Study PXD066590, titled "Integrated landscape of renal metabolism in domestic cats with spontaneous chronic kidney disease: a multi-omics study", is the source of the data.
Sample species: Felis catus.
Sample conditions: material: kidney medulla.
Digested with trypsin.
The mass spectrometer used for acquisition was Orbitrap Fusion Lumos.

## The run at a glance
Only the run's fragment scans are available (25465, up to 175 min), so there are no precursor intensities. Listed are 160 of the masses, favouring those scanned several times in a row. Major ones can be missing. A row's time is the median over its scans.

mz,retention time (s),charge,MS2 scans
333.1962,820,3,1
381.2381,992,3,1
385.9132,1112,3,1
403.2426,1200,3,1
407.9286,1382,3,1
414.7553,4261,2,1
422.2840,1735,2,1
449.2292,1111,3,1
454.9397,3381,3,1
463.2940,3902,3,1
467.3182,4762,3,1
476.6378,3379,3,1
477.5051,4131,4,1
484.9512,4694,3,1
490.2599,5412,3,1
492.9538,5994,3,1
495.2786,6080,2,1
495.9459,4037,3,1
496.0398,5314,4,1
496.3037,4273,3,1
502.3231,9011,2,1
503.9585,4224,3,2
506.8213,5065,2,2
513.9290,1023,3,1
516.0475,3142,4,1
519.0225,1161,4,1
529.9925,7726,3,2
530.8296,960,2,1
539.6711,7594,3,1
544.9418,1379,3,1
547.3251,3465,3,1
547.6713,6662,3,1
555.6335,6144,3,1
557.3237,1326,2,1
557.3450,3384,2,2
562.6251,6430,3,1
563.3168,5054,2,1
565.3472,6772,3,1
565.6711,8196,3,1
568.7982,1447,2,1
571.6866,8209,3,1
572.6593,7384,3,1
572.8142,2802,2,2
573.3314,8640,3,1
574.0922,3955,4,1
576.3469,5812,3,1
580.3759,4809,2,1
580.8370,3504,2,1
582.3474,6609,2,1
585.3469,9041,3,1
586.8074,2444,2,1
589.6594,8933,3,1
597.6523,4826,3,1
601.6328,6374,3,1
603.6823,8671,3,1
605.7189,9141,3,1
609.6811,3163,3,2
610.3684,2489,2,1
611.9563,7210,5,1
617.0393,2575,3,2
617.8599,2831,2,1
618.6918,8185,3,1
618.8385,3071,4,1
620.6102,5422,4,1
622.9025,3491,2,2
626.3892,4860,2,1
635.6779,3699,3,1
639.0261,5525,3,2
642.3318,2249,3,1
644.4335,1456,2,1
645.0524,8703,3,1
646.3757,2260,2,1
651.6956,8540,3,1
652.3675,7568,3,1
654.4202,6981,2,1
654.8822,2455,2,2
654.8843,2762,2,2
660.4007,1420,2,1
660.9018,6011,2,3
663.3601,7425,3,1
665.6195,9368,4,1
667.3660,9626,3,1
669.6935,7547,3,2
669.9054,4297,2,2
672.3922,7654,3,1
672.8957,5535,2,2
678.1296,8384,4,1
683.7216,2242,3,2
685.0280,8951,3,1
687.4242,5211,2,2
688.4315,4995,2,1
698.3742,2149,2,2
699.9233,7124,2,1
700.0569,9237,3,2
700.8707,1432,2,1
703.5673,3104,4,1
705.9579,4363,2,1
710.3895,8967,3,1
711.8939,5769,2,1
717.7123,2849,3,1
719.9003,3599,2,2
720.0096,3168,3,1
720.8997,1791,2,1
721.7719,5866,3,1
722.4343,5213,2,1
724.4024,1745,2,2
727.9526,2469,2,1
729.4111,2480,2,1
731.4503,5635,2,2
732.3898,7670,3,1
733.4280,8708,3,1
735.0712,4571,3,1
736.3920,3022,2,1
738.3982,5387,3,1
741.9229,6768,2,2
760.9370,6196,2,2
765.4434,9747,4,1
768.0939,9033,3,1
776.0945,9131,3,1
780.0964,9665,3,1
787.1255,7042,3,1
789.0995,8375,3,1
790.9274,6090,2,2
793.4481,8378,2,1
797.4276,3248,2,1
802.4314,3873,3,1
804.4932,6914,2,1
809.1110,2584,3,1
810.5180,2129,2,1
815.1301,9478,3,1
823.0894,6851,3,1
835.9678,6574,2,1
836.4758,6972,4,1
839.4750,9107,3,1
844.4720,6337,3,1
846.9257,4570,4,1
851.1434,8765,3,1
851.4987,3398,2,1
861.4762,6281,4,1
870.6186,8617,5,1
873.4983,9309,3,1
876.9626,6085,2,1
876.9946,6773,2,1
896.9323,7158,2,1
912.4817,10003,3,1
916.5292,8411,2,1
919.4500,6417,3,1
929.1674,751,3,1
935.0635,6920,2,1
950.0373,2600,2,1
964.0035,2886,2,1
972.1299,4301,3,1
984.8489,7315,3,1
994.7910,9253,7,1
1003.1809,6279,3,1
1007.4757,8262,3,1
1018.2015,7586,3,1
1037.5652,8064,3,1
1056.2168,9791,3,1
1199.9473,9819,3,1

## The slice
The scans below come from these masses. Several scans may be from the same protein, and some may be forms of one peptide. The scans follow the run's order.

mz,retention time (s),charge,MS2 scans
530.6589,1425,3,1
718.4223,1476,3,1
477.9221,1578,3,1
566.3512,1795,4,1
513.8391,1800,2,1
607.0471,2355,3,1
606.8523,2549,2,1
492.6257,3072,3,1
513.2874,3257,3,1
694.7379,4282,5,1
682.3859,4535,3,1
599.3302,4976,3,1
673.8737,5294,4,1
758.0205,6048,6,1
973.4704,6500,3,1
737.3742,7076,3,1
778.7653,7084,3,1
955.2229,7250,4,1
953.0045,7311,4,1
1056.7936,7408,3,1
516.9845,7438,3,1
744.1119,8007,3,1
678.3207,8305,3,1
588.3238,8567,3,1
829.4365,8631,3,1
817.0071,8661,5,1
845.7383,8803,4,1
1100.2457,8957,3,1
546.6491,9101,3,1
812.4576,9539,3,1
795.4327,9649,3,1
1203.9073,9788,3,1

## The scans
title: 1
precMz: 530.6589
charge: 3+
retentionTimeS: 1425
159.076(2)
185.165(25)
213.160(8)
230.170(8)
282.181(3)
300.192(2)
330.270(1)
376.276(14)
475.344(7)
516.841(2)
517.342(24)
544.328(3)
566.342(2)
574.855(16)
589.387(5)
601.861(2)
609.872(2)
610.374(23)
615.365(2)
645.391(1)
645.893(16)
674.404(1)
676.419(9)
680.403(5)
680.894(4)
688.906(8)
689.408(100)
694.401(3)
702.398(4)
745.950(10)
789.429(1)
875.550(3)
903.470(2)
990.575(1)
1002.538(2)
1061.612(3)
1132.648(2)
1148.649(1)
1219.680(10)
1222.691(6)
Annotation:
  376.276 y1 +K[TMT6plex]
  475.344 y2 +V
  589.387 y3 +N
  676.419 y4 +S
  517.342 y5^2+ +K[TMT6plex]
  574.855 y6^2+ +D
  610.374 y7^2+ +A
  645.893 y8^2+ +A
  689.408 y9^2+ +S
  745.950 y10^2+ +L
  213.160 b2 +VL
  300.192 b3 +S
  566.342 y6-NH3^2+
  601.861 y7-NH3^2+
  680.403 y9-H2O^2+
  680.894 y9-NH3^2+
  282.181 b3-H2O
  185.165 a2
  159.076 int SA
  544.328 int ADK[TMT6plex]
  615.365 int AADK[TMT6plex]
  230.170 intact tag
First choice: VLSAADK[TMT6plex]SNVK[TMT6plex]
ID confidence: 0.99
Runners-up: n/a
Source protein: Hemoglobin subunit alpha (HBA, P07405) (or a close relative)

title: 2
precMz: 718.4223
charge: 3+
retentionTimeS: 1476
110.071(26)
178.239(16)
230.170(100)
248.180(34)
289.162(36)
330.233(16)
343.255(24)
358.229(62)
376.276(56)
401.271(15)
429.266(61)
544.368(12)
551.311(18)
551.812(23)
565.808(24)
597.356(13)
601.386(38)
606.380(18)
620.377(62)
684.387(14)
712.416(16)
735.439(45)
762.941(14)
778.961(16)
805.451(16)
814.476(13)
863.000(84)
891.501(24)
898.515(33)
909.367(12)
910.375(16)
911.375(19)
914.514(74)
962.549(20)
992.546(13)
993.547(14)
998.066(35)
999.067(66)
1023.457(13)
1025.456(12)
Annotation:
  376.276 y1 +K[TMT6plex]
  544.368 y3 +PA
  601.386 y4 +G
  914.514 y7 +PSE
  735.439 y10^2+ +PTK[TMT6plex]
  778.961 y11^2+ +S
  814.476 y12^2+ +A
  863.000 y13^2+ +P
  898.515 y14^2+ +A
  358.229 b1 +[TMT6plex]-Q
  429.266 b2 +A
  597.356 b4 +PA
  684.387 b5 +S
  620.377 b8^2+ +PTK[TMT6plex]
  712.416 b10^2+ +PS
  805.451 b12^2+ +EG
  330.233 a1
  401.271 a2
  230.170 intact tag
First choice: [TMT6plex]-QAPASPTK[TMT6plex]PSEGPAK[TMT6plex]
ID confidence: 0.99
Runners-up: n/a
Source protein: WH2 domain-containing protein (LMOD1, A0ABI7W838)

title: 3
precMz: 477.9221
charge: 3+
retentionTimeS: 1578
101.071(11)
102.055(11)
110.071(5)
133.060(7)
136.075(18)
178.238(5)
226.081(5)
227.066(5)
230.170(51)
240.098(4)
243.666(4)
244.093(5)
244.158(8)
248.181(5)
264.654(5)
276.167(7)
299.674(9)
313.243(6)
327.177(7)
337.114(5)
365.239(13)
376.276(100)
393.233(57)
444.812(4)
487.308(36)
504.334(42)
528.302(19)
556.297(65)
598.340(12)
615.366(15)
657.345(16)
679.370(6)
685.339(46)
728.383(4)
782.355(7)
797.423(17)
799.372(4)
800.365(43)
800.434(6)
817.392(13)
Annotation:
  376.276 y1 +K[TMT6plex]
  504.334 y2 +Q
  393.233 b1 +[TMT6plex]-Y
  556.297 b2 +Y
  685.339 b3 +E
  800.365 b4 +D
  487.308 y2-NH3
  244.158 y2-NH3^2+
  615.366 y3-NH3
  782.355 b4-H2O
  365.239 a1
  528.302 a2
  657.345 a3
  244.093 int DQ
  101.071 immonium Q
  102.055 immonium E
  136.075 immonium Y
  230.170 intact tag
First choice: [TMT6plex]-YYEDQQK[TMT6plex]
ID confidence: 0.99
Runners-up: n/a
Source protein: Fibrinogen alpha chain (FGA, A0ABI7Z0H7)

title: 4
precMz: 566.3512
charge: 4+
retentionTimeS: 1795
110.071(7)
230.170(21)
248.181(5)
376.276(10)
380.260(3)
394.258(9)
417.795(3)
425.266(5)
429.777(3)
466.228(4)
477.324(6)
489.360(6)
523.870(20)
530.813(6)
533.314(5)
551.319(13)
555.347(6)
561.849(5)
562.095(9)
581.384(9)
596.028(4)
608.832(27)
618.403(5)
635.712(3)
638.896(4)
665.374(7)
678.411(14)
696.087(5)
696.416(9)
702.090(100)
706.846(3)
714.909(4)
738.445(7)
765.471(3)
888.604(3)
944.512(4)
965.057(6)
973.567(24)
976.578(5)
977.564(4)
Annotation:
  376.276 y1 +K[TMT6plex]
  477.324 y2 +T
  417.795 y3^2+ +K[TMT6plex]
  523.870 y5^2+ +LV
  581.384 y6^2+ +D
  638.896 y7^2+ +D
  738.445 y9^2+ +AQ
  394.258 b3^2+ +[TMT6plex]-AK[TMT6plex]E
  429.777 b4^2+ +A
  551.319 b6^2+ +QD
  608.832 b7^2+ +D
  665.374 b8^2+ +L
  714.909 b9^2+ +V
  596.028 b10^3+ +K[TMT6plex]
  561.849 precursor-H2O^4+
  562.095 precursor-NH3^4+
  230.170 intact tag
First choice: [TMT6plex]-AK[TMT6plex]EAQDDLVK[TMT6plex]TK[TMT6plex]
ID confidence: 0.99
Runners-up: n/a
Source protein: FERM domain-containing protein (EZR, A0ABI7YBG6)

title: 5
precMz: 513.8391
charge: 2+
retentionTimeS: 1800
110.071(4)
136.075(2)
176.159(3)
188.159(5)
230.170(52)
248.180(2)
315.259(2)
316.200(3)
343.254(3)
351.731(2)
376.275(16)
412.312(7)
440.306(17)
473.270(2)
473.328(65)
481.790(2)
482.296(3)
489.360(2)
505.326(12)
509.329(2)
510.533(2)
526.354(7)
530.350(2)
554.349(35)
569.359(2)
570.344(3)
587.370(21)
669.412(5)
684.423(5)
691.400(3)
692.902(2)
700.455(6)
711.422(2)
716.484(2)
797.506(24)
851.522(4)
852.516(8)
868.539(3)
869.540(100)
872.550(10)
Annotation: nothing assigned
First choice: no confident match

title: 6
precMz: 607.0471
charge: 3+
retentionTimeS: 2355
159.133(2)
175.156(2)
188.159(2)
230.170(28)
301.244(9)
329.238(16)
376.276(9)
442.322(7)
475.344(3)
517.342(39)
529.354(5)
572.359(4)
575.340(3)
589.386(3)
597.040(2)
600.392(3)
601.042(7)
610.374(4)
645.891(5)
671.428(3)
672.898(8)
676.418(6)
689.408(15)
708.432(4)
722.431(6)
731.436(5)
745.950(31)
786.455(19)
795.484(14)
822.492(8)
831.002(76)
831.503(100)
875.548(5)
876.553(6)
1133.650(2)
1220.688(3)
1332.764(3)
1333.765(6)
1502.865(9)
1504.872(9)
Relative to scan 1, the neutral mass is about 229.16 Da heavier. The peaks in common include scan 1's y2, y3, y4, y5^2+, y7^2+, y8^2+, y9^2+ and y10^2+. Moved by the same mass: scan 1's b2 to 442.322, b3 to 529.354.
Annotation:
  376.276 y1 +K[TMT6plex]
  475.344 y2 +V
  589.386 y3 +N
  676.418 y4 +S
  517.342 y5^2+ +K[TMT6plex]
  610.374 y7^2+ +AD
  645.891 y8^2+ +A
  689.408 y9^2+ +S
  745.950 y10^2+ +L
  329.238 b1 +[TMT6plex]-V
  442.322 b2 +L
  529.354 b3 +S
  600.392 b4 +A
  671.428 b5 +A
  786.455 b6 +D
  572.359 b7^2+ +K[TMT6plex]
  672.898 b9^2+ +SN
  722.431 b10^2+ +V
  301.244 a1
  601.042 precursor-H2O^3+
  230.170 intact tag
First choice: [TMT6plex]-VLSAADK[TMT6plex]SNVK[TMT6plex]
ID confidence: 0.99
Runners-up: n/a
Source protein: Hemoglobin subunit alpha (HBA, P07405) (or a close relative)

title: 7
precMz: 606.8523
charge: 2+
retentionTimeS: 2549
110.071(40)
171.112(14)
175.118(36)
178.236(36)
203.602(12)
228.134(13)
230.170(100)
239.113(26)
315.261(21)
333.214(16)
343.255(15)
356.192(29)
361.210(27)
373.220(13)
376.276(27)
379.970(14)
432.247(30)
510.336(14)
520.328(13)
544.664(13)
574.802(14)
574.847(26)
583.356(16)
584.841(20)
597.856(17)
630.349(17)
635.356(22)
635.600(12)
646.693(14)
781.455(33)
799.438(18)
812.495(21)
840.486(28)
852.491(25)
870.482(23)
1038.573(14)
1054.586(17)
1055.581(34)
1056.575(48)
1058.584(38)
Annotation:
  175.118 y1 +R
  373.220 y3 +PT
  583.356 y5 +PI
  781.455 y7 +PT
  852.491 y8 +A
  361.210 b1 +[TMT6plex]-M
  432.247 b2 +A
  630.349 b4 +PT
  840.486 b6 +PI
  1038.573 b8 +PT
  356.192 y3-NH3
  333.214 a1
  812.495 a6
  230.170 intact tag
First choice: [TMT6plex]-MAPTPIPTR
ID confidence: 0.99
Runners-up: n/a
Source protein: ADF-H domain-containing protein (DBN1, A0ABI7Y6Y9)

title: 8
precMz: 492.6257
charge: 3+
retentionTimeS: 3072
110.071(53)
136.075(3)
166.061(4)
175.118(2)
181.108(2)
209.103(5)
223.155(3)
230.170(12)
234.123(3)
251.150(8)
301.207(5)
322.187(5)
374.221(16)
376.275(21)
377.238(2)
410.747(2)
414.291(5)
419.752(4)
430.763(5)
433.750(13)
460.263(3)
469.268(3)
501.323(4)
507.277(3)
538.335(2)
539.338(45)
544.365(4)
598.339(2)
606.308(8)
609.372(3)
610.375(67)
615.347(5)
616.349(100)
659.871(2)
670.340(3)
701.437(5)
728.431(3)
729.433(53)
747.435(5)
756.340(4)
Annotation:
  376.275 y1 +K[TMT6plex]
  539.338 y2 +Y
  610.375 y3 +A
  747.435 y4 +H
  374.221 y4^2+
  430.763 y5^2+ +L
  301.207 b1 +[TMT6plex]-A
  414.291 b2 +L
  501.323 b3 +S
  616.349 b4 +D
  729.433 b5 +L
  433.750 b6^2+ +H
  469.268 b7^2+ +A
  598.339 b4-H2O
  460.263 b7-H2O^2+
  701.437 a5
  181.108 int HA-CO
  209.103 int HA
  223.155 int LH-CO
  251.150 int LH
  322.187 int LHA
  110.071 immonium H
  136.075 immonium Y
  230.170 intact tag
First choice: [TMT6plex]-ALSDLHAYK[TMT6plex]
ID confidence: 0.99
Runners-up: n/a
Source protein: Hemoglobin subunit alpha (HBA, P07405) (or a close relative)

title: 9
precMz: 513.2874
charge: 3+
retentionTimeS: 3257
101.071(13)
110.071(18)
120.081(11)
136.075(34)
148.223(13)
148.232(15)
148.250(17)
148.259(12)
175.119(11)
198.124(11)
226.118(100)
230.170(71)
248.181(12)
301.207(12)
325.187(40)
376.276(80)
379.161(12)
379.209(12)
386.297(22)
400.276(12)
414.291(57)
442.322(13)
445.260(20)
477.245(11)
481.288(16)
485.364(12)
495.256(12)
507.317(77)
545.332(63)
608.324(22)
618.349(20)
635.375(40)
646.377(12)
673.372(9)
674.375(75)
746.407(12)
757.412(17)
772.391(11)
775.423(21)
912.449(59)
Annotation:
  376.276 y1 +K[TMT6plex]
  507.317 y2 +M
  635.375 y3 +Q
  301.207 b1 +[TMT6plex]-A
  414.291 b2 +L
  545.332 b3 +M
  674.375 b4 +E
  775.423 b5 +T
  618.349 y3-NH3
  746.407 y4-NH3
  757.412 b5-H2O
  386.297 a2
  646.377 a4
  101.071 immonium Q
  230.170 intact tag
First choice: [TMT6plex]-ALMETQQMK[TMT6plex]
ID confidence: 0.99
Runners-up: n/a
Source protein: Fibrinogen alpha chain (FGA, A0ABI7Z0H7)

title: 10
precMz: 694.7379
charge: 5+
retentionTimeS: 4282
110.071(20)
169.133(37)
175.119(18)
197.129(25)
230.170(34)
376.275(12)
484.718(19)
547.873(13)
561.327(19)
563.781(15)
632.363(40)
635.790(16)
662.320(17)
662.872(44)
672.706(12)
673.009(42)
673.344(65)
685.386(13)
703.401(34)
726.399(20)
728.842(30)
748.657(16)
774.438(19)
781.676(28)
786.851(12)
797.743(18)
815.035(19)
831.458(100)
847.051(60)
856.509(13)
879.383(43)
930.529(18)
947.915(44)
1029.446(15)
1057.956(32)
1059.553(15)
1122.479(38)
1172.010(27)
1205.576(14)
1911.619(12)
Annotation:
  175.119 y1 +R
  563.781 y9^2+
  728.842 y12^2+ +QSD
  879.383 y15^2+ +GED
  947.915 y16^2+ +H
  1029.446 y17^2+ +Y
  1057.956 y18^2+ +G
  1122.479 y19^2+ +E
  748.657 y19^3+
  1172.010 y20^2+ +V
  781.676 y20^3+
  847.051 y22^3+ +PV
  561.327 b3 +[TMT6plex]-SIM
  632.363 b4 +A
  703.401 b5 +A
  774.438 b6 +A
  831.458 b7 +G
  930.529 b8 +V
  685.386 b5-H2O
  169.133 int VP-CO
  197.129 int VP
  110.071 immonium H
  230.170 intact tag
First choice: [TMT6plex]-SIMAAAGVPVVEGYHGEDQSDQC[Carbamidomethyl]LREHAGR at M+1
ID confidence: 0.99
Runners-up: n/a
Source protein: Methylcrotonoyl-CoA carboxylase 1 (MCCC1, A0ABI7YYC7)

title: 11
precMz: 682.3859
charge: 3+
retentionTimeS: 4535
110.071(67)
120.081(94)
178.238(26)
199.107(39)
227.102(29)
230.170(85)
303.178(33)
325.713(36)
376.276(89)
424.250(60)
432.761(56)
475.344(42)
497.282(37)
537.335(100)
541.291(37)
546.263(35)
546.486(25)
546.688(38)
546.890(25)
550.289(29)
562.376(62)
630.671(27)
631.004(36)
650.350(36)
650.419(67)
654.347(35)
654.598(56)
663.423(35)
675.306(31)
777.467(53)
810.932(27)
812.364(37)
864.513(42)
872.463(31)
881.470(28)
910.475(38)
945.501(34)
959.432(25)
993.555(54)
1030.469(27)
Annotation:
  376.276 y1 +K[TMT6plex]
  475.344 y2 +V
  562.376 y3 +S
  663.423 y4 +T
  777.467 y5 +N
  424.250 b2 +[TMT6plex]-GH
  537.335 b3 +I
  650.419 b4 +I
  325.713 b4^2+
  864.513 b6 +VD
  432.761 b6^2+
  993.555 b7 +E
  497.282 b7^2+
  110.071 immonium H
  120.081 immonium F
  230.170 intact tag
First choice: [TMT6plex]-GHIIVDEFQNTSVK[TMT6plex]
ID confidence: 0.99
Runners-up: n/a
Source protein: Glutathione-disulfide reductase (A0ABI7YTM7)

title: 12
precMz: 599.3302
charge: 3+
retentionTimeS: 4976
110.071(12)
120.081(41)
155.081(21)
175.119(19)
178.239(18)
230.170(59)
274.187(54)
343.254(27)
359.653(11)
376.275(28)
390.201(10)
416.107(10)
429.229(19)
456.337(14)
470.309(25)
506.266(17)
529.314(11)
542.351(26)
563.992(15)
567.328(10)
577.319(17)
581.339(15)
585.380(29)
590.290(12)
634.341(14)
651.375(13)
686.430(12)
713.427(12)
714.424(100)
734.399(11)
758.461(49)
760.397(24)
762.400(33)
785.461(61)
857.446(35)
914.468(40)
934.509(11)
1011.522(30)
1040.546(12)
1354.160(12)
Annotation:
  175.119 y1 +R
  274.187 y2 +V
  590.290 y5 +NSD
  760.397 y7 +GI
  857.446 y8 +P
  429.229 y8^2+
  914.468 y9 +G
  1011.522 y10 +P
  506.266 y10^2+
  343.254 b1 +[TMT6plex]-I
  456.337 b2 +I
  585.380 b3 +E
  714.424 b4 +E
  785.461 b5 +A
  686.430 a4
  155.081 int PG
  230.170 intact tag
First choice: [TMT6plex]-IIEEAPGPGINSDVR
ID confidence: 0.99
Runners-up: n/a
Source protein: Methylcrotonoyl-CoA carboxylase 1 (MCCC1, A0ABI7YYC7)

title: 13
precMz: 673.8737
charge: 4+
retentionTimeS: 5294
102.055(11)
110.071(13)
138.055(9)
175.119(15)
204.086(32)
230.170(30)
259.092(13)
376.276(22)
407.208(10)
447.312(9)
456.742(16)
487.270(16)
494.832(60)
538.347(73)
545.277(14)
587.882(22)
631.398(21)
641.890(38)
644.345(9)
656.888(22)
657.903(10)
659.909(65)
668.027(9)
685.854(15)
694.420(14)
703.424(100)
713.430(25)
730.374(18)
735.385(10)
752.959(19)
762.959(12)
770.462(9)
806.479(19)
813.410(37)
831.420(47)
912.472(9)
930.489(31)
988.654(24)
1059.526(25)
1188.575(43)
Annotation:
  376.276 y1 +K[TMT6plex]
  988.654 y5
  494.832 y5^2+
  538.347 y6^2+ +S
  587.882 y7^2+ +V
  631.398 y8^2+ +S
  659.909 y9^2+ +G
  703.424 y10^2+ +S
  752.959 y11^2+ +V
  487.270 b2 +[TMT6plex]-QE
  730.374 b4 +WG
  831.420 b5 +T
  930.489 b6 +V
  1059.526 b7 +E
  1188.575 b8 +E
  694.420 y10-H2O^2+
  813.410 b5-H2O
  912.472 b6-H2O
  259.092 int EE
  102.055 immonium E
  230.170 intact tag
First choice: [TMT6plex]-QEWGTVEEVSGSVSPGTK[TMT6plex]K[TMT6plex]
ID confidence: 0.99
Runners-up: n/a
Source protein: Fibrinogen alpha chain (FGA, A0ABI7Z0H7)

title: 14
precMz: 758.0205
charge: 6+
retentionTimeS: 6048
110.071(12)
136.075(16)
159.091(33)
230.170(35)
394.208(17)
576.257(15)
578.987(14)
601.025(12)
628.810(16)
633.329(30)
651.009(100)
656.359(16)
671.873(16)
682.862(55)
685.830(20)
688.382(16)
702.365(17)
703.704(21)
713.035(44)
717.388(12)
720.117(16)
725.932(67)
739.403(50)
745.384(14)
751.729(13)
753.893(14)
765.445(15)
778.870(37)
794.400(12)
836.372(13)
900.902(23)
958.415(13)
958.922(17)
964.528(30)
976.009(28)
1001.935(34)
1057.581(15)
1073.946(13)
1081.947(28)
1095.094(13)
Annotation:
  576.257 y5
  628.810 y8^2+ +YK[TMT6plex]C[Carbamidomethyl]
  685.830 y9^2+ +N
  778.870 y10^2+ +W
  836.372 y11^2+ +D
  900.902 y12^2+ +E
  958.415 y13^2+ +D
  1001.935 y14^2+ +S
  1081.947 y15^2+ +C[Carbamidomethyl]
  765.445 b5
  578.987 b11^3+
  976.009 b13^2+ +TD
  651.009 b13^3+
  713.035 b14^3+ +W
  745.384 b15^3+ +P
  794.400 b16^3+ +F
  110.071 immonium H
  136.075 immonium Y
  159.091 immonium W
  230.170 intact tag
  958.922 y13^2+ 13C
First choice: [TMT6plex]-IVEGHHSVC[Carbamidomethyl]K[TMT6plex]ETDWPFC[Carbamidomethyl]SDEDWNYK[TMT6plex]C[Carbamidomethyl]PSGC[Carbamidomethyl]R
ID confidence: 0.90
Runners-up: n/a
Source protein: Fibrinogen alpha chain (FGA, A0ABI7Z0H7)

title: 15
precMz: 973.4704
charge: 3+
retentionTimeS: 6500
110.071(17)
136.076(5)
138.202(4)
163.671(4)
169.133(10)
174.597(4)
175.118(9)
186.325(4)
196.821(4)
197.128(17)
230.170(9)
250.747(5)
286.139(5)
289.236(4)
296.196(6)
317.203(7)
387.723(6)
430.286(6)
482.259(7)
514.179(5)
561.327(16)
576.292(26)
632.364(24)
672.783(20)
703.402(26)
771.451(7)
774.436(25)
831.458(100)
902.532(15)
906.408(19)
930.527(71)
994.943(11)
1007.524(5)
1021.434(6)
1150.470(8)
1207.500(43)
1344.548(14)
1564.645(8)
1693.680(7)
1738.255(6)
Annotation:
  175.118 y1 +R
  576.292 y4 +QC[Carbamidomethyl]L
  906.408 y7 +QSD
  1021.434 y8 +D
  1150.470 y9 +E
  1207.500 y10 +G
  1344.548 y11 +H
  672.783 y11^2+
  1564.645 y13 +GY
  1693.680 y14 +E
  994.943 y17^2+ +PVV
  317.203 b1 +[TMT6plex]-S
  430.286 b2 +I
  561.327 b3 +M
  632.364 b4 +A
  703.402 b5 +A
  774.436 b6 +A
  831.458 b7 +G
  930.527 b8 +V
  902.532 a8
  169.133 int VP-CO
  197.128 int VP
  286.139 int VEG
  296.196 int VPV
  482.259 int PVVEG
  110.071 immonium H
  136.076 immonium Y
  230.170 intact tag
First choice: [TMT6plex]-SIMAAAGVPVVEGYHGEDQSDQC[Carbamidomethyl]LR
ID confidence: 0.99
Runners-up: n/a
Source protein: Methylcrotonoyl-CoA carboxylase 1 (MCCC1, A0ABI7YYC7)

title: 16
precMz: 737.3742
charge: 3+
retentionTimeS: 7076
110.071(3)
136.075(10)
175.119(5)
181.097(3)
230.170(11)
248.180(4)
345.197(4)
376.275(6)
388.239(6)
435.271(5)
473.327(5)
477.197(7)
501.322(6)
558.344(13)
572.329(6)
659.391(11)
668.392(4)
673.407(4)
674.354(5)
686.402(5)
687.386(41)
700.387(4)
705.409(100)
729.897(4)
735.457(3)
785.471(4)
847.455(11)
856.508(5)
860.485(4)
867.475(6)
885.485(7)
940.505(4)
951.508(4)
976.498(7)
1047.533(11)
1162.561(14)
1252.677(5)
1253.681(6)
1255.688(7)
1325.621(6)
Annotation:
  175.119 y1 +R
  435.271 y3 +FL
  572.329 y4 +H
  700.387 y5 +Q
  847.455 y6 +F
  976.498 y7 +E
  1047.533 y8 +A
  1162.561 y9 +D
  1325.621 y10 +Y
  388.239 b2 +[TMT6plex]-GT
  501.322 b3 +I
  558.344 b4 +G
  687.386 b5 +E
  885.485 b7 +PT
  867.475 b7-H2O
  473.327 a3
  659.391 a5
  477.197 int PTYD
  110.071 immonium H
  136.075 immonium Y
  230.170 intact tag
First choice: [TMT6plex]-GTIGEPTYDAEFQHFLR
ID confidence: 0.99
Runners-up: n/a
Source protein: AAA+ ATPase domain-containing protein (DYNC1H1, A0ABI7XU61)

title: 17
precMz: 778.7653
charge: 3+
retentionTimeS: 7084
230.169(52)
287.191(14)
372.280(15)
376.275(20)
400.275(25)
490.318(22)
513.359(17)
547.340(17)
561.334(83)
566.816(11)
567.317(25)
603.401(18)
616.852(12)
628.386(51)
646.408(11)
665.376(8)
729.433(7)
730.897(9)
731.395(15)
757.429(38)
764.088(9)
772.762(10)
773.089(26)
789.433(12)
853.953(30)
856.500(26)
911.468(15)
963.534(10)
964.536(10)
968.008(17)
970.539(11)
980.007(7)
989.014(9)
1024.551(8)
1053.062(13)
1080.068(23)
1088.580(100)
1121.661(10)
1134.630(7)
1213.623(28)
Annotation:
  376.275 y1 +K[TMT6plex]
  490.318 y2 +N
  603.401 y3 +I
  1121.661 y7
  561.334 y7^2+
  789.433 y11^2+
  853.953 y12^2+ +E
  911.468 y13^2+ +D
  968.008 y14^2+ +I
  1024.551 y15^2+ +L
  287.191 b1 +[TMT6plex]-G
  400.275 b2 +L
  513.359 b3 +I
  628.386 b4 +D
  757.429 b5 +E
  856.500 b6 +V
  970.539 b7 +N
  1213.623 b9 +QD
  980.007 b15^2+
  730.897 y10-H2O^2+
  372.280 a2
  729.433 a5
  772.762 precursor-H2O^3+
  773.089 precursor-NH3^3+
  230.169 intact tag
  731.395 y10-H2O^2+ 13C
First choice: [TMT6plex]-GLIDEVNQDFTNRINK[TMT6plex]
ID confidence: 0.99
Runners-up: n/a
Source protein: Fibrinogen alpha chain (FGA, A0ABI7Z0H7)

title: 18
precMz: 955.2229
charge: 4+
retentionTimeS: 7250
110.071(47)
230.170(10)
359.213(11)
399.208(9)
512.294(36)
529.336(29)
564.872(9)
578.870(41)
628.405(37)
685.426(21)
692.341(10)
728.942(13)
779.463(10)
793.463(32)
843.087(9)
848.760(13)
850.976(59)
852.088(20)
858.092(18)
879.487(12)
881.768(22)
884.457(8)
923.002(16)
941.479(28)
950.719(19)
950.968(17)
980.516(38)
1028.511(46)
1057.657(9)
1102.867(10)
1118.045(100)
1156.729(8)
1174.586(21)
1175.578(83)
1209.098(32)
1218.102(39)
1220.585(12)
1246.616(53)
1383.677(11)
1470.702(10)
Annotation:
  399.208 y3 +HSR
  512.294 y4 +L
  884.457 y8
  941.479 y9 +G
  1028.511 y10 +S
  1175.578 y11 +F
  1246.616 y12 +A
  1383.677 y13 +H
  692.341 y13^2+
  1470.702 y14 +S
  359.213 b1 +[TMT6plex]-E
  1057.657 b5
  529.336 b5^2+
  1156.729 b6 +V
  578.870 b6^2+
  628.405 b7^2+ +V
  685.426 b8^2+ +N
  728.942 b9^2+ +S
  793.463 b10^2+ +E
  850.976 b11^2+ +D
  879.487 b12^2+ +G
  923.002 b13^2+ +S
  980.516 b14^2+ +D
  1118.045 b16^2+ +C[Carbamidomethyl]D
  1174.586 b17^2+ +L
  1218.102 b18^2+ +S
  858.092 b19^3+ +H
  881.768 b20^3+ +A
  1102.867 b27^3+
  1209.098 b18-H2O^2+
  950.719 precursor-H2O^4+
  950.968 precursor-NH3^4+
  110.071 immonium H
  230.170 intact tag
First choice: [TMT6plex]-EVIK[TMT6plex]EVVNSEDGSDC[Carbamidomethyl]DLSHAFSGSLGDLHSR
ID confidence: 0.99
Runners-up: n/a
Source protein: Fibrinogen alpha chain (FGA, A0ABI7Z0H7)

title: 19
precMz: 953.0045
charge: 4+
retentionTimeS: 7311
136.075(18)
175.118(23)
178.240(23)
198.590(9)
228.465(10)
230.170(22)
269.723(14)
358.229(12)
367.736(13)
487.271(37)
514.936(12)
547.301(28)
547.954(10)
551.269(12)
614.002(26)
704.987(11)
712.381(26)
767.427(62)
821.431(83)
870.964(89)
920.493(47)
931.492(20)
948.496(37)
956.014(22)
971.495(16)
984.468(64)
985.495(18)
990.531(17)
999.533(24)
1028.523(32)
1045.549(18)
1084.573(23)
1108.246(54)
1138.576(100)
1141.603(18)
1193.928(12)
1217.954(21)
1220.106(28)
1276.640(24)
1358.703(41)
Annotation:
  175.118 y1 +R
  1045.549 y12
  767.427 y16^2+
  985.495 y20^2+
  1084.573 y22^2+ +VV
  1358.703 y28^2+
  1108.246 y33^3+
  358.229 b1 +[TMT6plex]-Q
  487.271 b2 +E
  712.381 b4 +PQ
  547.301 b7^2+ +PQR
  821.431 b13^2+
  870.964 b14^2+ +V
  920.493 b15^2+ +V
  956.014 b16^2+ +A
  999.533 b17^2+ +S
  1138.576 b19^2+ +YD
  1220.106 b20^2+ +Y
  1276.640 b21^2+ +L
  971.495 y11-NH3
  1028.523 y12-NH3
  1141.603 y13-NH3
  990.531 b17-H2O^2+
  948.496 precursor-H2O^4+
  136.075 immonium Y
  230.170 intact tag
First choice: [TMT6plex]-QEPQPQRPPPAADVVASYDYLVIGGGSGGLASARR
ID confidence: 0.90
Runners-up: n/a
Source protein: Glutathione-disulfide reductase (A0ABI7YTM7)

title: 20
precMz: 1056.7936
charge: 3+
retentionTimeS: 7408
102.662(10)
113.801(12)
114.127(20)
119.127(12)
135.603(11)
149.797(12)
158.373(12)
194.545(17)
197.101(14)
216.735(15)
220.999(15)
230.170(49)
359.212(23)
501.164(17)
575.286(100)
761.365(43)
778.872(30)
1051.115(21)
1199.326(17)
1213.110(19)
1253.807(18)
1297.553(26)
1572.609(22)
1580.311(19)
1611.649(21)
Annotation:
  778.872 y10^2+
  359.212 b1 +[TMT6plex]-E
  575.286 b3 +TD
  761.365 b4 +W
  1611.649 b11
  230.170 intact tag
First choice: [TMT6plex]-ETDWPFC[Carbamidomethyl]SDEDWNYK[TMT6plex]C[Carbamidomethyl]PSGC[Carbamidomethyl]R at M+1
ID confidence: 0.60
Runners-up: n/a
Source protein: Fibrinogen alpha chain (FGA, A0ABI7Z0H7), if the peptide is right

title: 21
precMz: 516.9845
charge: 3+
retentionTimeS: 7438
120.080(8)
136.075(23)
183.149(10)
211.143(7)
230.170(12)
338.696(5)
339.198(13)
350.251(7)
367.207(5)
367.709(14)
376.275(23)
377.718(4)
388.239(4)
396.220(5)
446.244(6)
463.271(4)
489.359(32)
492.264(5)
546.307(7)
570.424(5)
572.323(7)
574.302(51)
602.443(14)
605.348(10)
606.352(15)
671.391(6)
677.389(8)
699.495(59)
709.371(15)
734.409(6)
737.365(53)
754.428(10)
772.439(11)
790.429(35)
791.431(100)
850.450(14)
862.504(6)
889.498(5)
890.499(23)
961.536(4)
Annotation:
  376.275 y1 +K[TMT6plex]
  489.359 y2 +L
  602.443 y3 +L
  699.495 y4 +P
  350.251 y4^2+
  446.244 b2 +[TMT6plex]-DT
  574.302 b3 +Q
  737.365 b4 +Y
  850.450 b5 +L
  546.307 a3
  709.371 a4
  183.149 int LP-CO
  211.143 int LP
  136.075 immonium Y
  230.170 intact tag
First choice: [TMT6plex]-DTQYLPLLK[TMT6plex]
ID confidence: 0.99
Runners-up: n/a
Source protein: Fibrinogen alpha chain (FGA, A0ABI7Z0H7)

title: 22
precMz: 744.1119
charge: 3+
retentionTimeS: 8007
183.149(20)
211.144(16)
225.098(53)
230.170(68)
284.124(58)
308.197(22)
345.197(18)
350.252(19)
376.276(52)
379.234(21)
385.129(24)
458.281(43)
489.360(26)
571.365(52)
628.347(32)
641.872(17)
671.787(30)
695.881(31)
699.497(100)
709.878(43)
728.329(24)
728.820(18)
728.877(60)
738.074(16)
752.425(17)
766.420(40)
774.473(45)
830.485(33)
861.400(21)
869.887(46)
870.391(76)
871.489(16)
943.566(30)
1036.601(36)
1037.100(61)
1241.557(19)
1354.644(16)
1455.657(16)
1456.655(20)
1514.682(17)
Compared with scan 21, the neutral mass is about 681.38 Da heavier. Shared peaks include that scan's y1, y2, y4 and y4^2+.
Annotation:
  376.276 y1 +K[TMT6plex]
  489.360 y2 +L
  699.497 y4 +PL
  350.252 y4^2+
  830.485 y12^2+
  943.566 y14^2+ +LL
  345.197 b1 +[TMT6plex]-D
  458.281 b2 +L
  571.365 b3 +L
  628.347 b9^2+
  709.878 b10^2+ +Y
  766.420 b11^2+ +L
  871.489 b13^2+ +PL
  230.170 intact tag
First choice: [TMT6plex]-DLLPSRDTQYLPLLK[TMT6plex]
ID confidence: 0.99
Runners-up: n/a
Source protein: Fibrinogen alpha chain (FGA, A0ABI7Z0H7)

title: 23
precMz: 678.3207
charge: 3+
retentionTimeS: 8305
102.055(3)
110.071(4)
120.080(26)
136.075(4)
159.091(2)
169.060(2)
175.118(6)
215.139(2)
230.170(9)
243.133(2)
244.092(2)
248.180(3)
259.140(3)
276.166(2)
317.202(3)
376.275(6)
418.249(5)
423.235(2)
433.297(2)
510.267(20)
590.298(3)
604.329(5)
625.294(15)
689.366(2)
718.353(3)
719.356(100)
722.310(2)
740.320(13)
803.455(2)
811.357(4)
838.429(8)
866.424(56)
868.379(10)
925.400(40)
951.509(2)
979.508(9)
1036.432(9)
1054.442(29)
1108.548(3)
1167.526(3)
Annotation:
  175.118 y1 +R
  276.166 y2 +T
  423.235 y3 +F
  510.267 y4 +S
  625.294 y5 +D
  740.320 y6 +D
  811.357 y7 +A
  868.379 y8 +G
  925.400 y9 +G
  1054.442 y10 +E
  1167.526 y11 +I
  317.202 b1 +[TMT6plex]-S
  418.249 b2 +T
  604.329 b3 +W
  719.356 b4 +D
  866.424 b5 +F
  979.508 b6 +I
  1108.548 b7 +E
  259.140 y2-NH3
  722.310 y6-H2O
  1036.432 y10-H2O
  838.429 a5
  951.509 a6
  215.139 int IE-CO
  243.133 int IE
  244.092 int EGG
  102.055 immonium E
  120.080 immonium F
  159.091 immonium W
  230.170 intact tag
First choice: [TMT6plex]-STWDFIEGGADDSFTR
ID confidence: 0.99
Runners-up: n/a
Source protein: FMN hydroxy acid dehydrogenase domain-containing protein (HAO2, A0ABI8A0C7)

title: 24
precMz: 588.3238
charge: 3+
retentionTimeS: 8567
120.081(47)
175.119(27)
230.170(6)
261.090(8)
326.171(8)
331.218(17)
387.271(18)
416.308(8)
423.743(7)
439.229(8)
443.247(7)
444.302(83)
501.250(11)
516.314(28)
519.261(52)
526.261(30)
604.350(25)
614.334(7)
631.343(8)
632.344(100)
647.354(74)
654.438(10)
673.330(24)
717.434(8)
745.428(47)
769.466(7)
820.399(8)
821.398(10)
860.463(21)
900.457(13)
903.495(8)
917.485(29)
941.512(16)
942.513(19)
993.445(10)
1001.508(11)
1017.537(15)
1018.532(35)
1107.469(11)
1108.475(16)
Annotation:
  175.119 y1 +R
  387.271 y3 +LV
  516.314 y4 +E
  647.354 y5 +M
  860.463 y7 +NV
  917.485 y8 +G
  1018.532 y9 +T
  519.261 b3 +[TMT6plex]-DSS
  632.344 b4 +L
  745.428 b5 +L
  903.495 b7 +TG
  1017.537 b8 +N
  900.457 y8-NH3
  1001.508 y9-NH3
  501.250 b3-H2O
  614.334 b4-H2O
  604.350 a4
  717.434 a5
  261.090 int ME
  230.170 intact tag
First choice: [TMT6plex]-DSSLLTGNVMELVR
ID confidence: 0.99
Runners-up: n/a
Source protein: Fibrinogen alpha chain (FGA, A0ABI7Z0H7)

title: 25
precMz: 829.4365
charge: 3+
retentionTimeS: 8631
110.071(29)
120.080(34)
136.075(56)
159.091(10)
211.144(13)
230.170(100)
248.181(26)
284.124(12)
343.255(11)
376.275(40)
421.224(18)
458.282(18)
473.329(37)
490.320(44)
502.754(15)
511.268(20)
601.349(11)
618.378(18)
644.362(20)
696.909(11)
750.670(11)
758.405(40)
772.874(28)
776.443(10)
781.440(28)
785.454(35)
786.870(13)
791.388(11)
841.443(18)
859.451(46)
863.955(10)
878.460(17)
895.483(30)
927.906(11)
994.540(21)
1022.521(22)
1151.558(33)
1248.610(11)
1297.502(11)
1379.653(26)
Annotation:
  376.275 y1 +K[TMT6plex]
  490.320 y2 +N
  618.378 y3 +Q
  781.440 y4 +Y
  895.483 y5 +N
  458.282 b2 +[TMT6plex]-EV
  644.362 b3 +W
  758.405 b4 +N
  859.451 b5 +T
  1022.521 b6 +Y
  1151.558 b7 +E
  601.349 y3-NH3
  878.460 y5-NH3
  841.443 b5-H2O
  136.075 immonium Y
  159.091 immonium W
  230.170 intact tag
First choice: [TMT6plex]-EVWNTYELDLVNYQNK[TMT6plex]
ID confidence: 0.99
Runners-up: n/a
Source protein: AAA+ ATPase domain-containing protein (DYNC1H1, A0ABI7XU61)

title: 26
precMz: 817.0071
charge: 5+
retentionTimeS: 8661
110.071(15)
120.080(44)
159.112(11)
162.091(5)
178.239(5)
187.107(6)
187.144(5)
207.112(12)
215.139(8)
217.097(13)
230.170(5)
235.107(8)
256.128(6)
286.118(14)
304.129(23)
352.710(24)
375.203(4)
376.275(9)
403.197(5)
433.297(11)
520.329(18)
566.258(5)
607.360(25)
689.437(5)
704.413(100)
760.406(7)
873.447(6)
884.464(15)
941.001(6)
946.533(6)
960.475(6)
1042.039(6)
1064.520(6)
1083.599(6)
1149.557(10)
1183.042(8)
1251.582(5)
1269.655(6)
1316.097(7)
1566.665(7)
Annotation:
  376.275 y1 +K[TMT6plex]
  433.297 y2 +G
  520.329 y3 +S
  607.360 y4 +S
  704.413 y5 +P
  352.710 y5^2+
  1083.599 y8 +HEL
  1269.655 y10 +GE
  760.406 y12^2+ +HL
  884.464 y14^2+ +FT
  941.001 y15^2+ +I
  1042.039 y17^2+ +SD
  1149.557 y29^3+
  235.107 b2 +FS
  217.097 b2-H2O
  304.129 b3-H2O
  403.197 b4-H2O
  207.112 a2
  159.112 int SV-CO
  187.107 int SV
  187.144 int LT-CO
  215.139 int LT
  110.071 immonium H
  120.080 immonium F
  230.170 intact tag
First choice: FSSVLTPTLREFESMGSESDIFTHLGEHELPSSGK[TMT6plex]
ID confidence: 0.90
Runners-up: n/a
Source protein: Fibrinogen alpha chain (FGA, A0ABI7Z0H7)

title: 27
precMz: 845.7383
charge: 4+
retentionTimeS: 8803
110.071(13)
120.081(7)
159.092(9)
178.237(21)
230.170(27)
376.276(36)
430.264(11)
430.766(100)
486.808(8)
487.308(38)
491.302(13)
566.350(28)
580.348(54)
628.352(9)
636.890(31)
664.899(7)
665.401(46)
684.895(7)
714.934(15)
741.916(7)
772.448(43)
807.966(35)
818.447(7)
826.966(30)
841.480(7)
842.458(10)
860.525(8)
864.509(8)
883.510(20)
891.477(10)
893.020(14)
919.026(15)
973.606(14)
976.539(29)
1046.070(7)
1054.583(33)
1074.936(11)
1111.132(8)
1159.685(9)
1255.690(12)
Annotation:
  376.276 y1 +K[TMT6plex]
  491.302 y2 +D
  1255.690 y6
  628.352 y6^2+
  684.895 y7^2+ +I
  741.916 y8^2+ +N
  826.966 y10^2+ +GL
  883.510 y11^2+ +L
  919.026 y12^2+ +A
  976.539 y13^2+ +D
  1054.583 y15^2+ +GV
  1111.132 y16^2+ +L
  860.525 b4
  430.766 b4^2+
  973.606 b5 +L
  487.308 b5^2+
  1159.685 b6 +W
  580.348 b6^2+
  636.890 b7^2+ +L
  665.401 b8^2+ +G
  714.934 b9^2+ +V
  772.448 b10^2+ +D
  807.966 b11^2+ +A
  864.509 b12^2+ +L
  893.020 b13^2+ +G
  818.447 y10-NH3^2+
  1046.070 y15-NH3^2+
  841.480 precursor-NH3^4+
  159.092 immonium W
  230.170 intact tag
First choice: [TMT6plex]-K[TMT6plex]GTDLWLGVDALGLNIYEK[TMT6plex]DDK[TMT6plex]
ID confidence: 0.99
Runners-up: n/a
Source protein: FERM domain-containing protein (EZR, A0ABI7YBG6)

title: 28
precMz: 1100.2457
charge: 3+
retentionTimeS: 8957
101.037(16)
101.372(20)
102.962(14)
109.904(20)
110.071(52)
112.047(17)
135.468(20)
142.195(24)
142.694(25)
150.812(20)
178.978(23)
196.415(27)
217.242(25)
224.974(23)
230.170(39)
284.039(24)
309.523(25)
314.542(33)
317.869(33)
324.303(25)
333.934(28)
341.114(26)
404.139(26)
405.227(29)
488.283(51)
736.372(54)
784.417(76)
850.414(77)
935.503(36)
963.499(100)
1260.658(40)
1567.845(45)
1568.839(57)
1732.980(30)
Annotation:
  488.283 y4
  1567.845 y15
  784.417 y15^2+
  736.372 b4
  850.414 b5 +N
  963.499 b6 +I
  1260.658 b9 +PTV
  935.503 a6
  110.071 immonium H
  230.170 intact tag
  1568.839 y15 13C
First choice: [TMT6plex]-LDYDNIPTVVFSHPPIGTVGLTEDEAIR at M+1
ID confidence: 0.60
Runners-up: n/a
Source protein: Glutathione-disulfide reductase (A0ABI7YTM7), if the peptide is right

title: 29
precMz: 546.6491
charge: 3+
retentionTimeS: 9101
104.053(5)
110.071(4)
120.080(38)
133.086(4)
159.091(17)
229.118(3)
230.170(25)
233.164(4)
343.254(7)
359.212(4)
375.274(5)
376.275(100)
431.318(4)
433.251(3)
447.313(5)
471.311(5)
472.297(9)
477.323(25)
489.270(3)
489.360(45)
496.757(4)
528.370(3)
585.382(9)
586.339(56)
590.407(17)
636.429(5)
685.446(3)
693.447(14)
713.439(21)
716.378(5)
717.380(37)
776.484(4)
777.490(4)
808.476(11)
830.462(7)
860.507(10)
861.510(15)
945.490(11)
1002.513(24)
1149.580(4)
Annotation:
  376.275 y1 +K[TMT6plex]
  489.360 y2 +I
  636.429 y3 +F
  693.447 y4 +G
  808.476 y5 +D
  343.254 b1 +[TMT6plex]-L
  471.311 b2 +Q
  586.339 b3 +D
  717.380 b4 +M
  830.462 b5 +L
  945.490 b6 +D
  1002.513 b7 +G
  1149.580 b8 +F
  229.118 int LD
  104.053 immonium M
  120.080 immonium F
  230.170 intact tag
First choice: [TMT6plex]-LQDMLDGFIK[TMT6plex]
ID confidence: 0.99
Runners-up: n/a
Source protein: Eukaryotic translation initiation factor 5 (EIF5, A0ABI7X9P6)

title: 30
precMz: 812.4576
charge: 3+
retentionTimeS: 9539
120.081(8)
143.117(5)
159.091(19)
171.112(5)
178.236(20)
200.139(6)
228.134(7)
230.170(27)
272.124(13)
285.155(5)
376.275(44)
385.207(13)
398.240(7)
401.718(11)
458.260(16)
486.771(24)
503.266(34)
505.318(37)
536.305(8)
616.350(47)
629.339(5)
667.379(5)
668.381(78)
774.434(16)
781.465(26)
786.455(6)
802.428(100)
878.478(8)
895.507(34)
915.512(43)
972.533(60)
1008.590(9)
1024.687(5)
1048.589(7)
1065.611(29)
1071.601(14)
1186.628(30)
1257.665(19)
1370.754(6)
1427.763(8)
Annotation:
  376.275 y1 +K[TMT6plex]
  505.318 y2 +E
  668.381 y3 +Y
  781.465 y4 +I
  895.507 y5 +N
  1008.590 y6 +L
  1065.611 y7 +G
  503.266 b3 +[TMT6plex]-GTD
  616.350 b4 +L
  802.428 b5 +W
  915.512 b6 +L
  972.533 b7 +G
  1071.601 b8 +V
  1186.628 b9 +D
  1257.665 b10 +A
  1370.754 b11 +L
  1427.763 b12 +G
  878.478 y5-NH3
  1048.589 y7-NH3
  774.434 a5
  143.117 int LG-CO
  171.112 int LG
  200.139 int LN-CO
  228.134 int LN
  272.124 int GVD
  285.155 int GLN
  385.207 int LGVD
  398.240 int LGLN
  159.091 immonium W
  230.170 intact tag
First choice: [TMT6plex]-GTDLWLGVDALGLNIYEK[TMT6plex]
ID confidence: 0.99
Runners-up: n/a
Source protein: FERM domain-containing protein (EZR, A0ABI7YBG6)

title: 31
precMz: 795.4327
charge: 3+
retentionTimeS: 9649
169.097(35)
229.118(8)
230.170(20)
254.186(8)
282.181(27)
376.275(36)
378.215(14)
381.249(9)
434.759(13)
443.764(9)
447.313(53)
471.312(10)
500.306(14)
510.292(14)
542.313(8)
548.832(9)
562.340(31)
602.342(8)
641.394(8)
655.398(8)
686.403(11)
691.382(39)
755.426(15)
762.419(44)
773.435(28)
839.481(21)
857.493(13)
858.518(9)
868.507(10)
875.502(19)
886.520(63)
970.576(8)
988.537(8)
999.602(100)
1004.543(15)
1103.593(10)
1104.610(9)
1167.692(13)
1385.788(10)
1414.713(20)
Annotation:
  602.342 y5
  988.537 y8 +C[Carbamidomethyl]LL
  1414.713 y12
  542.313 b3 +[TMT6plex]-NPT
  655.398 b4 +L
  857.493 b6 +TT
  970.576 b7 +I
  839.481 b6-H2O
  230.170 intact tag
First choice: [TMT6plex]-NPTLTTIPDVDC[Carbamidomethyl]LLWAIGR
ID confidence: 0.90
Runners-up: n/a
Source protein: Glutathione-disulfide reductase (A0ABI7YTM7)
Probable co-eluting peptide: [TMT6plex]-QLSQSLLPAIVELAEDAK[TMT6plex] [z=3] - y1 376.275, y2 447.313, b2 471.312, y3 562.340, b4 686.403, y4 691.382, y5 762.419, b5 773.435, y6 875.502, b6 886.520, b7 999.602, y7 1004.543, b9 1167.692

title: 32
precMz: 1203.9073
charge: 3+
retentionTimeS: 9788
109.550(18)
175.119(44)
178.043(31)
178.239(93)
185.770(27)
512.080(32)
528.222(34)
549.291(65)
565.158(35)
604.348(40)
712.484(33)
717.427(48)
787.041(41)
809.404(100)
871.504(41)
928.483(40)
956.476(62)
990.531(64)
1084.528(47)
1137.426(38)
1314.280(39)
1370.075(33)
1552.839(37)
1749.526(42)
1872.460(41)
Annotation:
  175.119 y1 +R
  604.348 y5
  717.427 y6 +L
  990.531 y8 +SW
  549.291 b3 +[TMT6plex]-TSM
  809.404 b5 +PY
  956.476 b6 +F
  1084.528 b7 +Q
  928.483 a6
First choice: [TMT6plex]-TSMPYFQM[Oxidation]SPIDSSIC[Carbamidomethyl]WNDLSWLQSITR at M+1
ID confidence: 0.85
Runners-up: n/a
Source protein: FMN hydroxy acid dehydrogenase domain-containing protein (HAO2, A0ABI8A0C7)

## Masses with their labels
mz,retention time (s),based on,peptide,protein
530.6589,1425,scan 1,VLSAADK[TMT6plex]SNVK[TMT6plex],HBA (or a close relative)
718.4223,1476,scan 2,[TMT6plex]-QAPASPTK[TMT6plex]PSEGPAK[TMT6plex],LMOD1
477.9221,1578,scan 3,[TMT6plex]-YYEDQQK[TMT6plex],FGA
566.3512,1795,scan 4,[TMT6plex]-AK[TMT6plex]EAQDDLVK[TMT6plex]TK[TMT6plex],EZR
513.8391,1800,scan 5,not assigned,-
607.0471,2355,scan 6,[TMT6plex]-VLSAADK[TMT6plex]SNVK[TMT6plex],HBA (or a close relative)
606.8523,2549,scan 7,[TMT6plex]-MAPTPIPTR,DBN1
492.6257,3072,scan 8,[TMT6plex]-ALSDLHAYK[TMT6plex],HBA (or a close relative)
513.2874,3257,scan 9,[TMT6plex]-ALMETQQMK[TMT6plex],FGA
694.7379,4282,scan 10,[TMT6plex]-SIMAAAGVPVVEGYHGEDQSDQC[Carbamidomethyl]LREHAGR at M+1,MCCC1
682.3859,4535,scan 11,[TMT6plex]-GHIIVDEFQNTSVK[TMT6plex],Glutathione-disulfide reductase (A0ABI7YTM7)
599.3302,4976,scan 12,[TMT6plex]-IIEEAPGPGINSDVR,MCCC1
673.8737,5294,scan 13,[TMT6plex]-QEWGTVEEVSGSVSPGTK[TMT6plex]K[TMT6plex],FGA
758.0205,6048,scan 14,[TMT6plex]-IVEGHHSVC[Carbamidomethyl]K[TMT6plex]ETDWPFC[Carbamidomethyl]SDEDWNYK[TMT6plex]C[Carbamidomethyl]PSGC[Carbamidomethyl]R,FGA
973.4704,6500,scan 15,[TMT6plex]-SIMAAAGVPVVEGYHGEDQSDQC[Carbamidomethyl]LR,MCCC1
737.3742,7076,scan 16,[TMT6plex]-GTIGEPTYDAEFQHFLR,DYNC1H1
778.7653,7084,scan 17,[TMT6plex]-GLIDEVNQDFTNRINK[TMT6plex],FGA
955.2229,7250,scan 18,[TMT6plex]-EVIK[TMT6plex]EVVNSEDGSDC[Carbamidomethyl]DLSHAFSGSLGDLHSR,FGA
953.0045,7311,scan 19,[TMT6plex]-QEPQPQRPPPAADVVASYDYLVIGGGSGGLASARR,Glutathione-disulfide reductase (A0ABI7YTM7)
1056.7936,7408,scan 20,[TMT6plex]-ETDWPFC[Carbamidomethyl]SDEDWNYK[TMT6plex]C[Carbamidomethyl]PSGC[Carbamidomethyl]R at M+1 (uncertain),"FGA, if the peptide is right"
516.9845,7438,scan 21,[TMT6plex]-DTQYLPLLK[TMT6plex],FGA
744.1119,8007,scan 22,[TMT6plex]-DLLPSRDTQYLPLLK[TMT6plex],FGA
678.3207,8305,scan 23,[TMT6plex]-STWDFIEGGADDSFTR,HAO2
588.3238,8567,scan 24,[TMT6plex]-DSSLLTGNVMELVR,FGA
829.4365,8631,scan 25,[TMT6plex]-EVWNTYELDLVNYQNK[TMT6plex],DYNC1H1
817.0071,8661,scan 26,FSSVLTPTLREFESMGSESDIFTHLGEHELPSSGK[TMT6plex],FGA
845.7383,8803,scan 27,[TMT6plex]-K[TMT6plex]GTDLWLGVDALGLNIYEK[TMT6plex]DDK[TMT6plex],EZR
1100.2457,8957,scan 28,[TMT6plex]-LDYDNIPTVVFSHPPIGTVGLTEDEAIR at M+1 (uncertain),"Glutathione-disulfide reductase (A0ABI7YTM7), if the peptide is right"
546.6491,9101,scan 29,[TMT6plex]-LQDMLDGFIK[TMT6plex],EIF5
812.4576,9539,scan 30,[TMT6plex]-GTDLWLGVDALGLNIYEK[TMT6plex],EZR
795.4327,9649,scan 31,[TMT6plex]-NPTLTTIPDVDC[Carbamidomethyl]LLWAIGR,Glutathione-disulfide reductase (A0ABI7YTM7)
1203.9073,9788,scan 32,[TMT6plex]-TSMPYFQM[Oxidation]SPIDSSIC[Carbamidomethyl]WNDLSWLQSITR at M+1,HAO2

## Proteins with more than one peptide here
- Scans 1, 6 and 8: 2 peptides of Hemoglobin subunit alpha (HBA, P07405). These scans cover residues 1-11 and 82-90 of its 141 residues.
- Scans 3, 9, 13, 14, 17, 18, 21, 22, 24 and 26: 10 peptides of Fibrinogen alpha chain (FGA, A0ABI7Z0H7). These scans cover residues 39-69, 72-87, 101-114, 196-202, 211-225, 250-258, 452-470, 521-551 and 568-602 of its 901 residues. Scan 20 may belong here too.
- Scans 4, 27 and 30: 3 peptides of FERM domain-containing protein (EZR, A0ABI7YBG6). These scans cover residues 212-233 and 449-460 of its 603 residues.
- Scans 10, 12 and 15: 3 peptides of Methylcrotonoyl-CoA carboxylase 1 (MCCC1, A0ABI7YYC7). These scans cover residues 168-197 and 285-299 of its 725 residues.
- Scans 11, 19 and 31: 3 peptides of Glutathione-disulfide reductase (A0ABI7YTM7). These scans cover residues 46-80, 356-374 and 394-407 of its 561 residues. Scan 28 may belong here too.
- Scans 16 and 25: 2 peptides of AAA+ ATPase domain-containing protein (DYNC1H1, A0ABI7XU61). These scans cover residues 1468-1483 and 3894-3910 of its 4447 residues.
- Scans 23 and 32: 2 peptides of FMN hydroxy acid dehydrogenase domain-containing protein (HAO2, A0ABI8A0C7). These scans cover residues 43-58 and 214-241 of its 376 residues.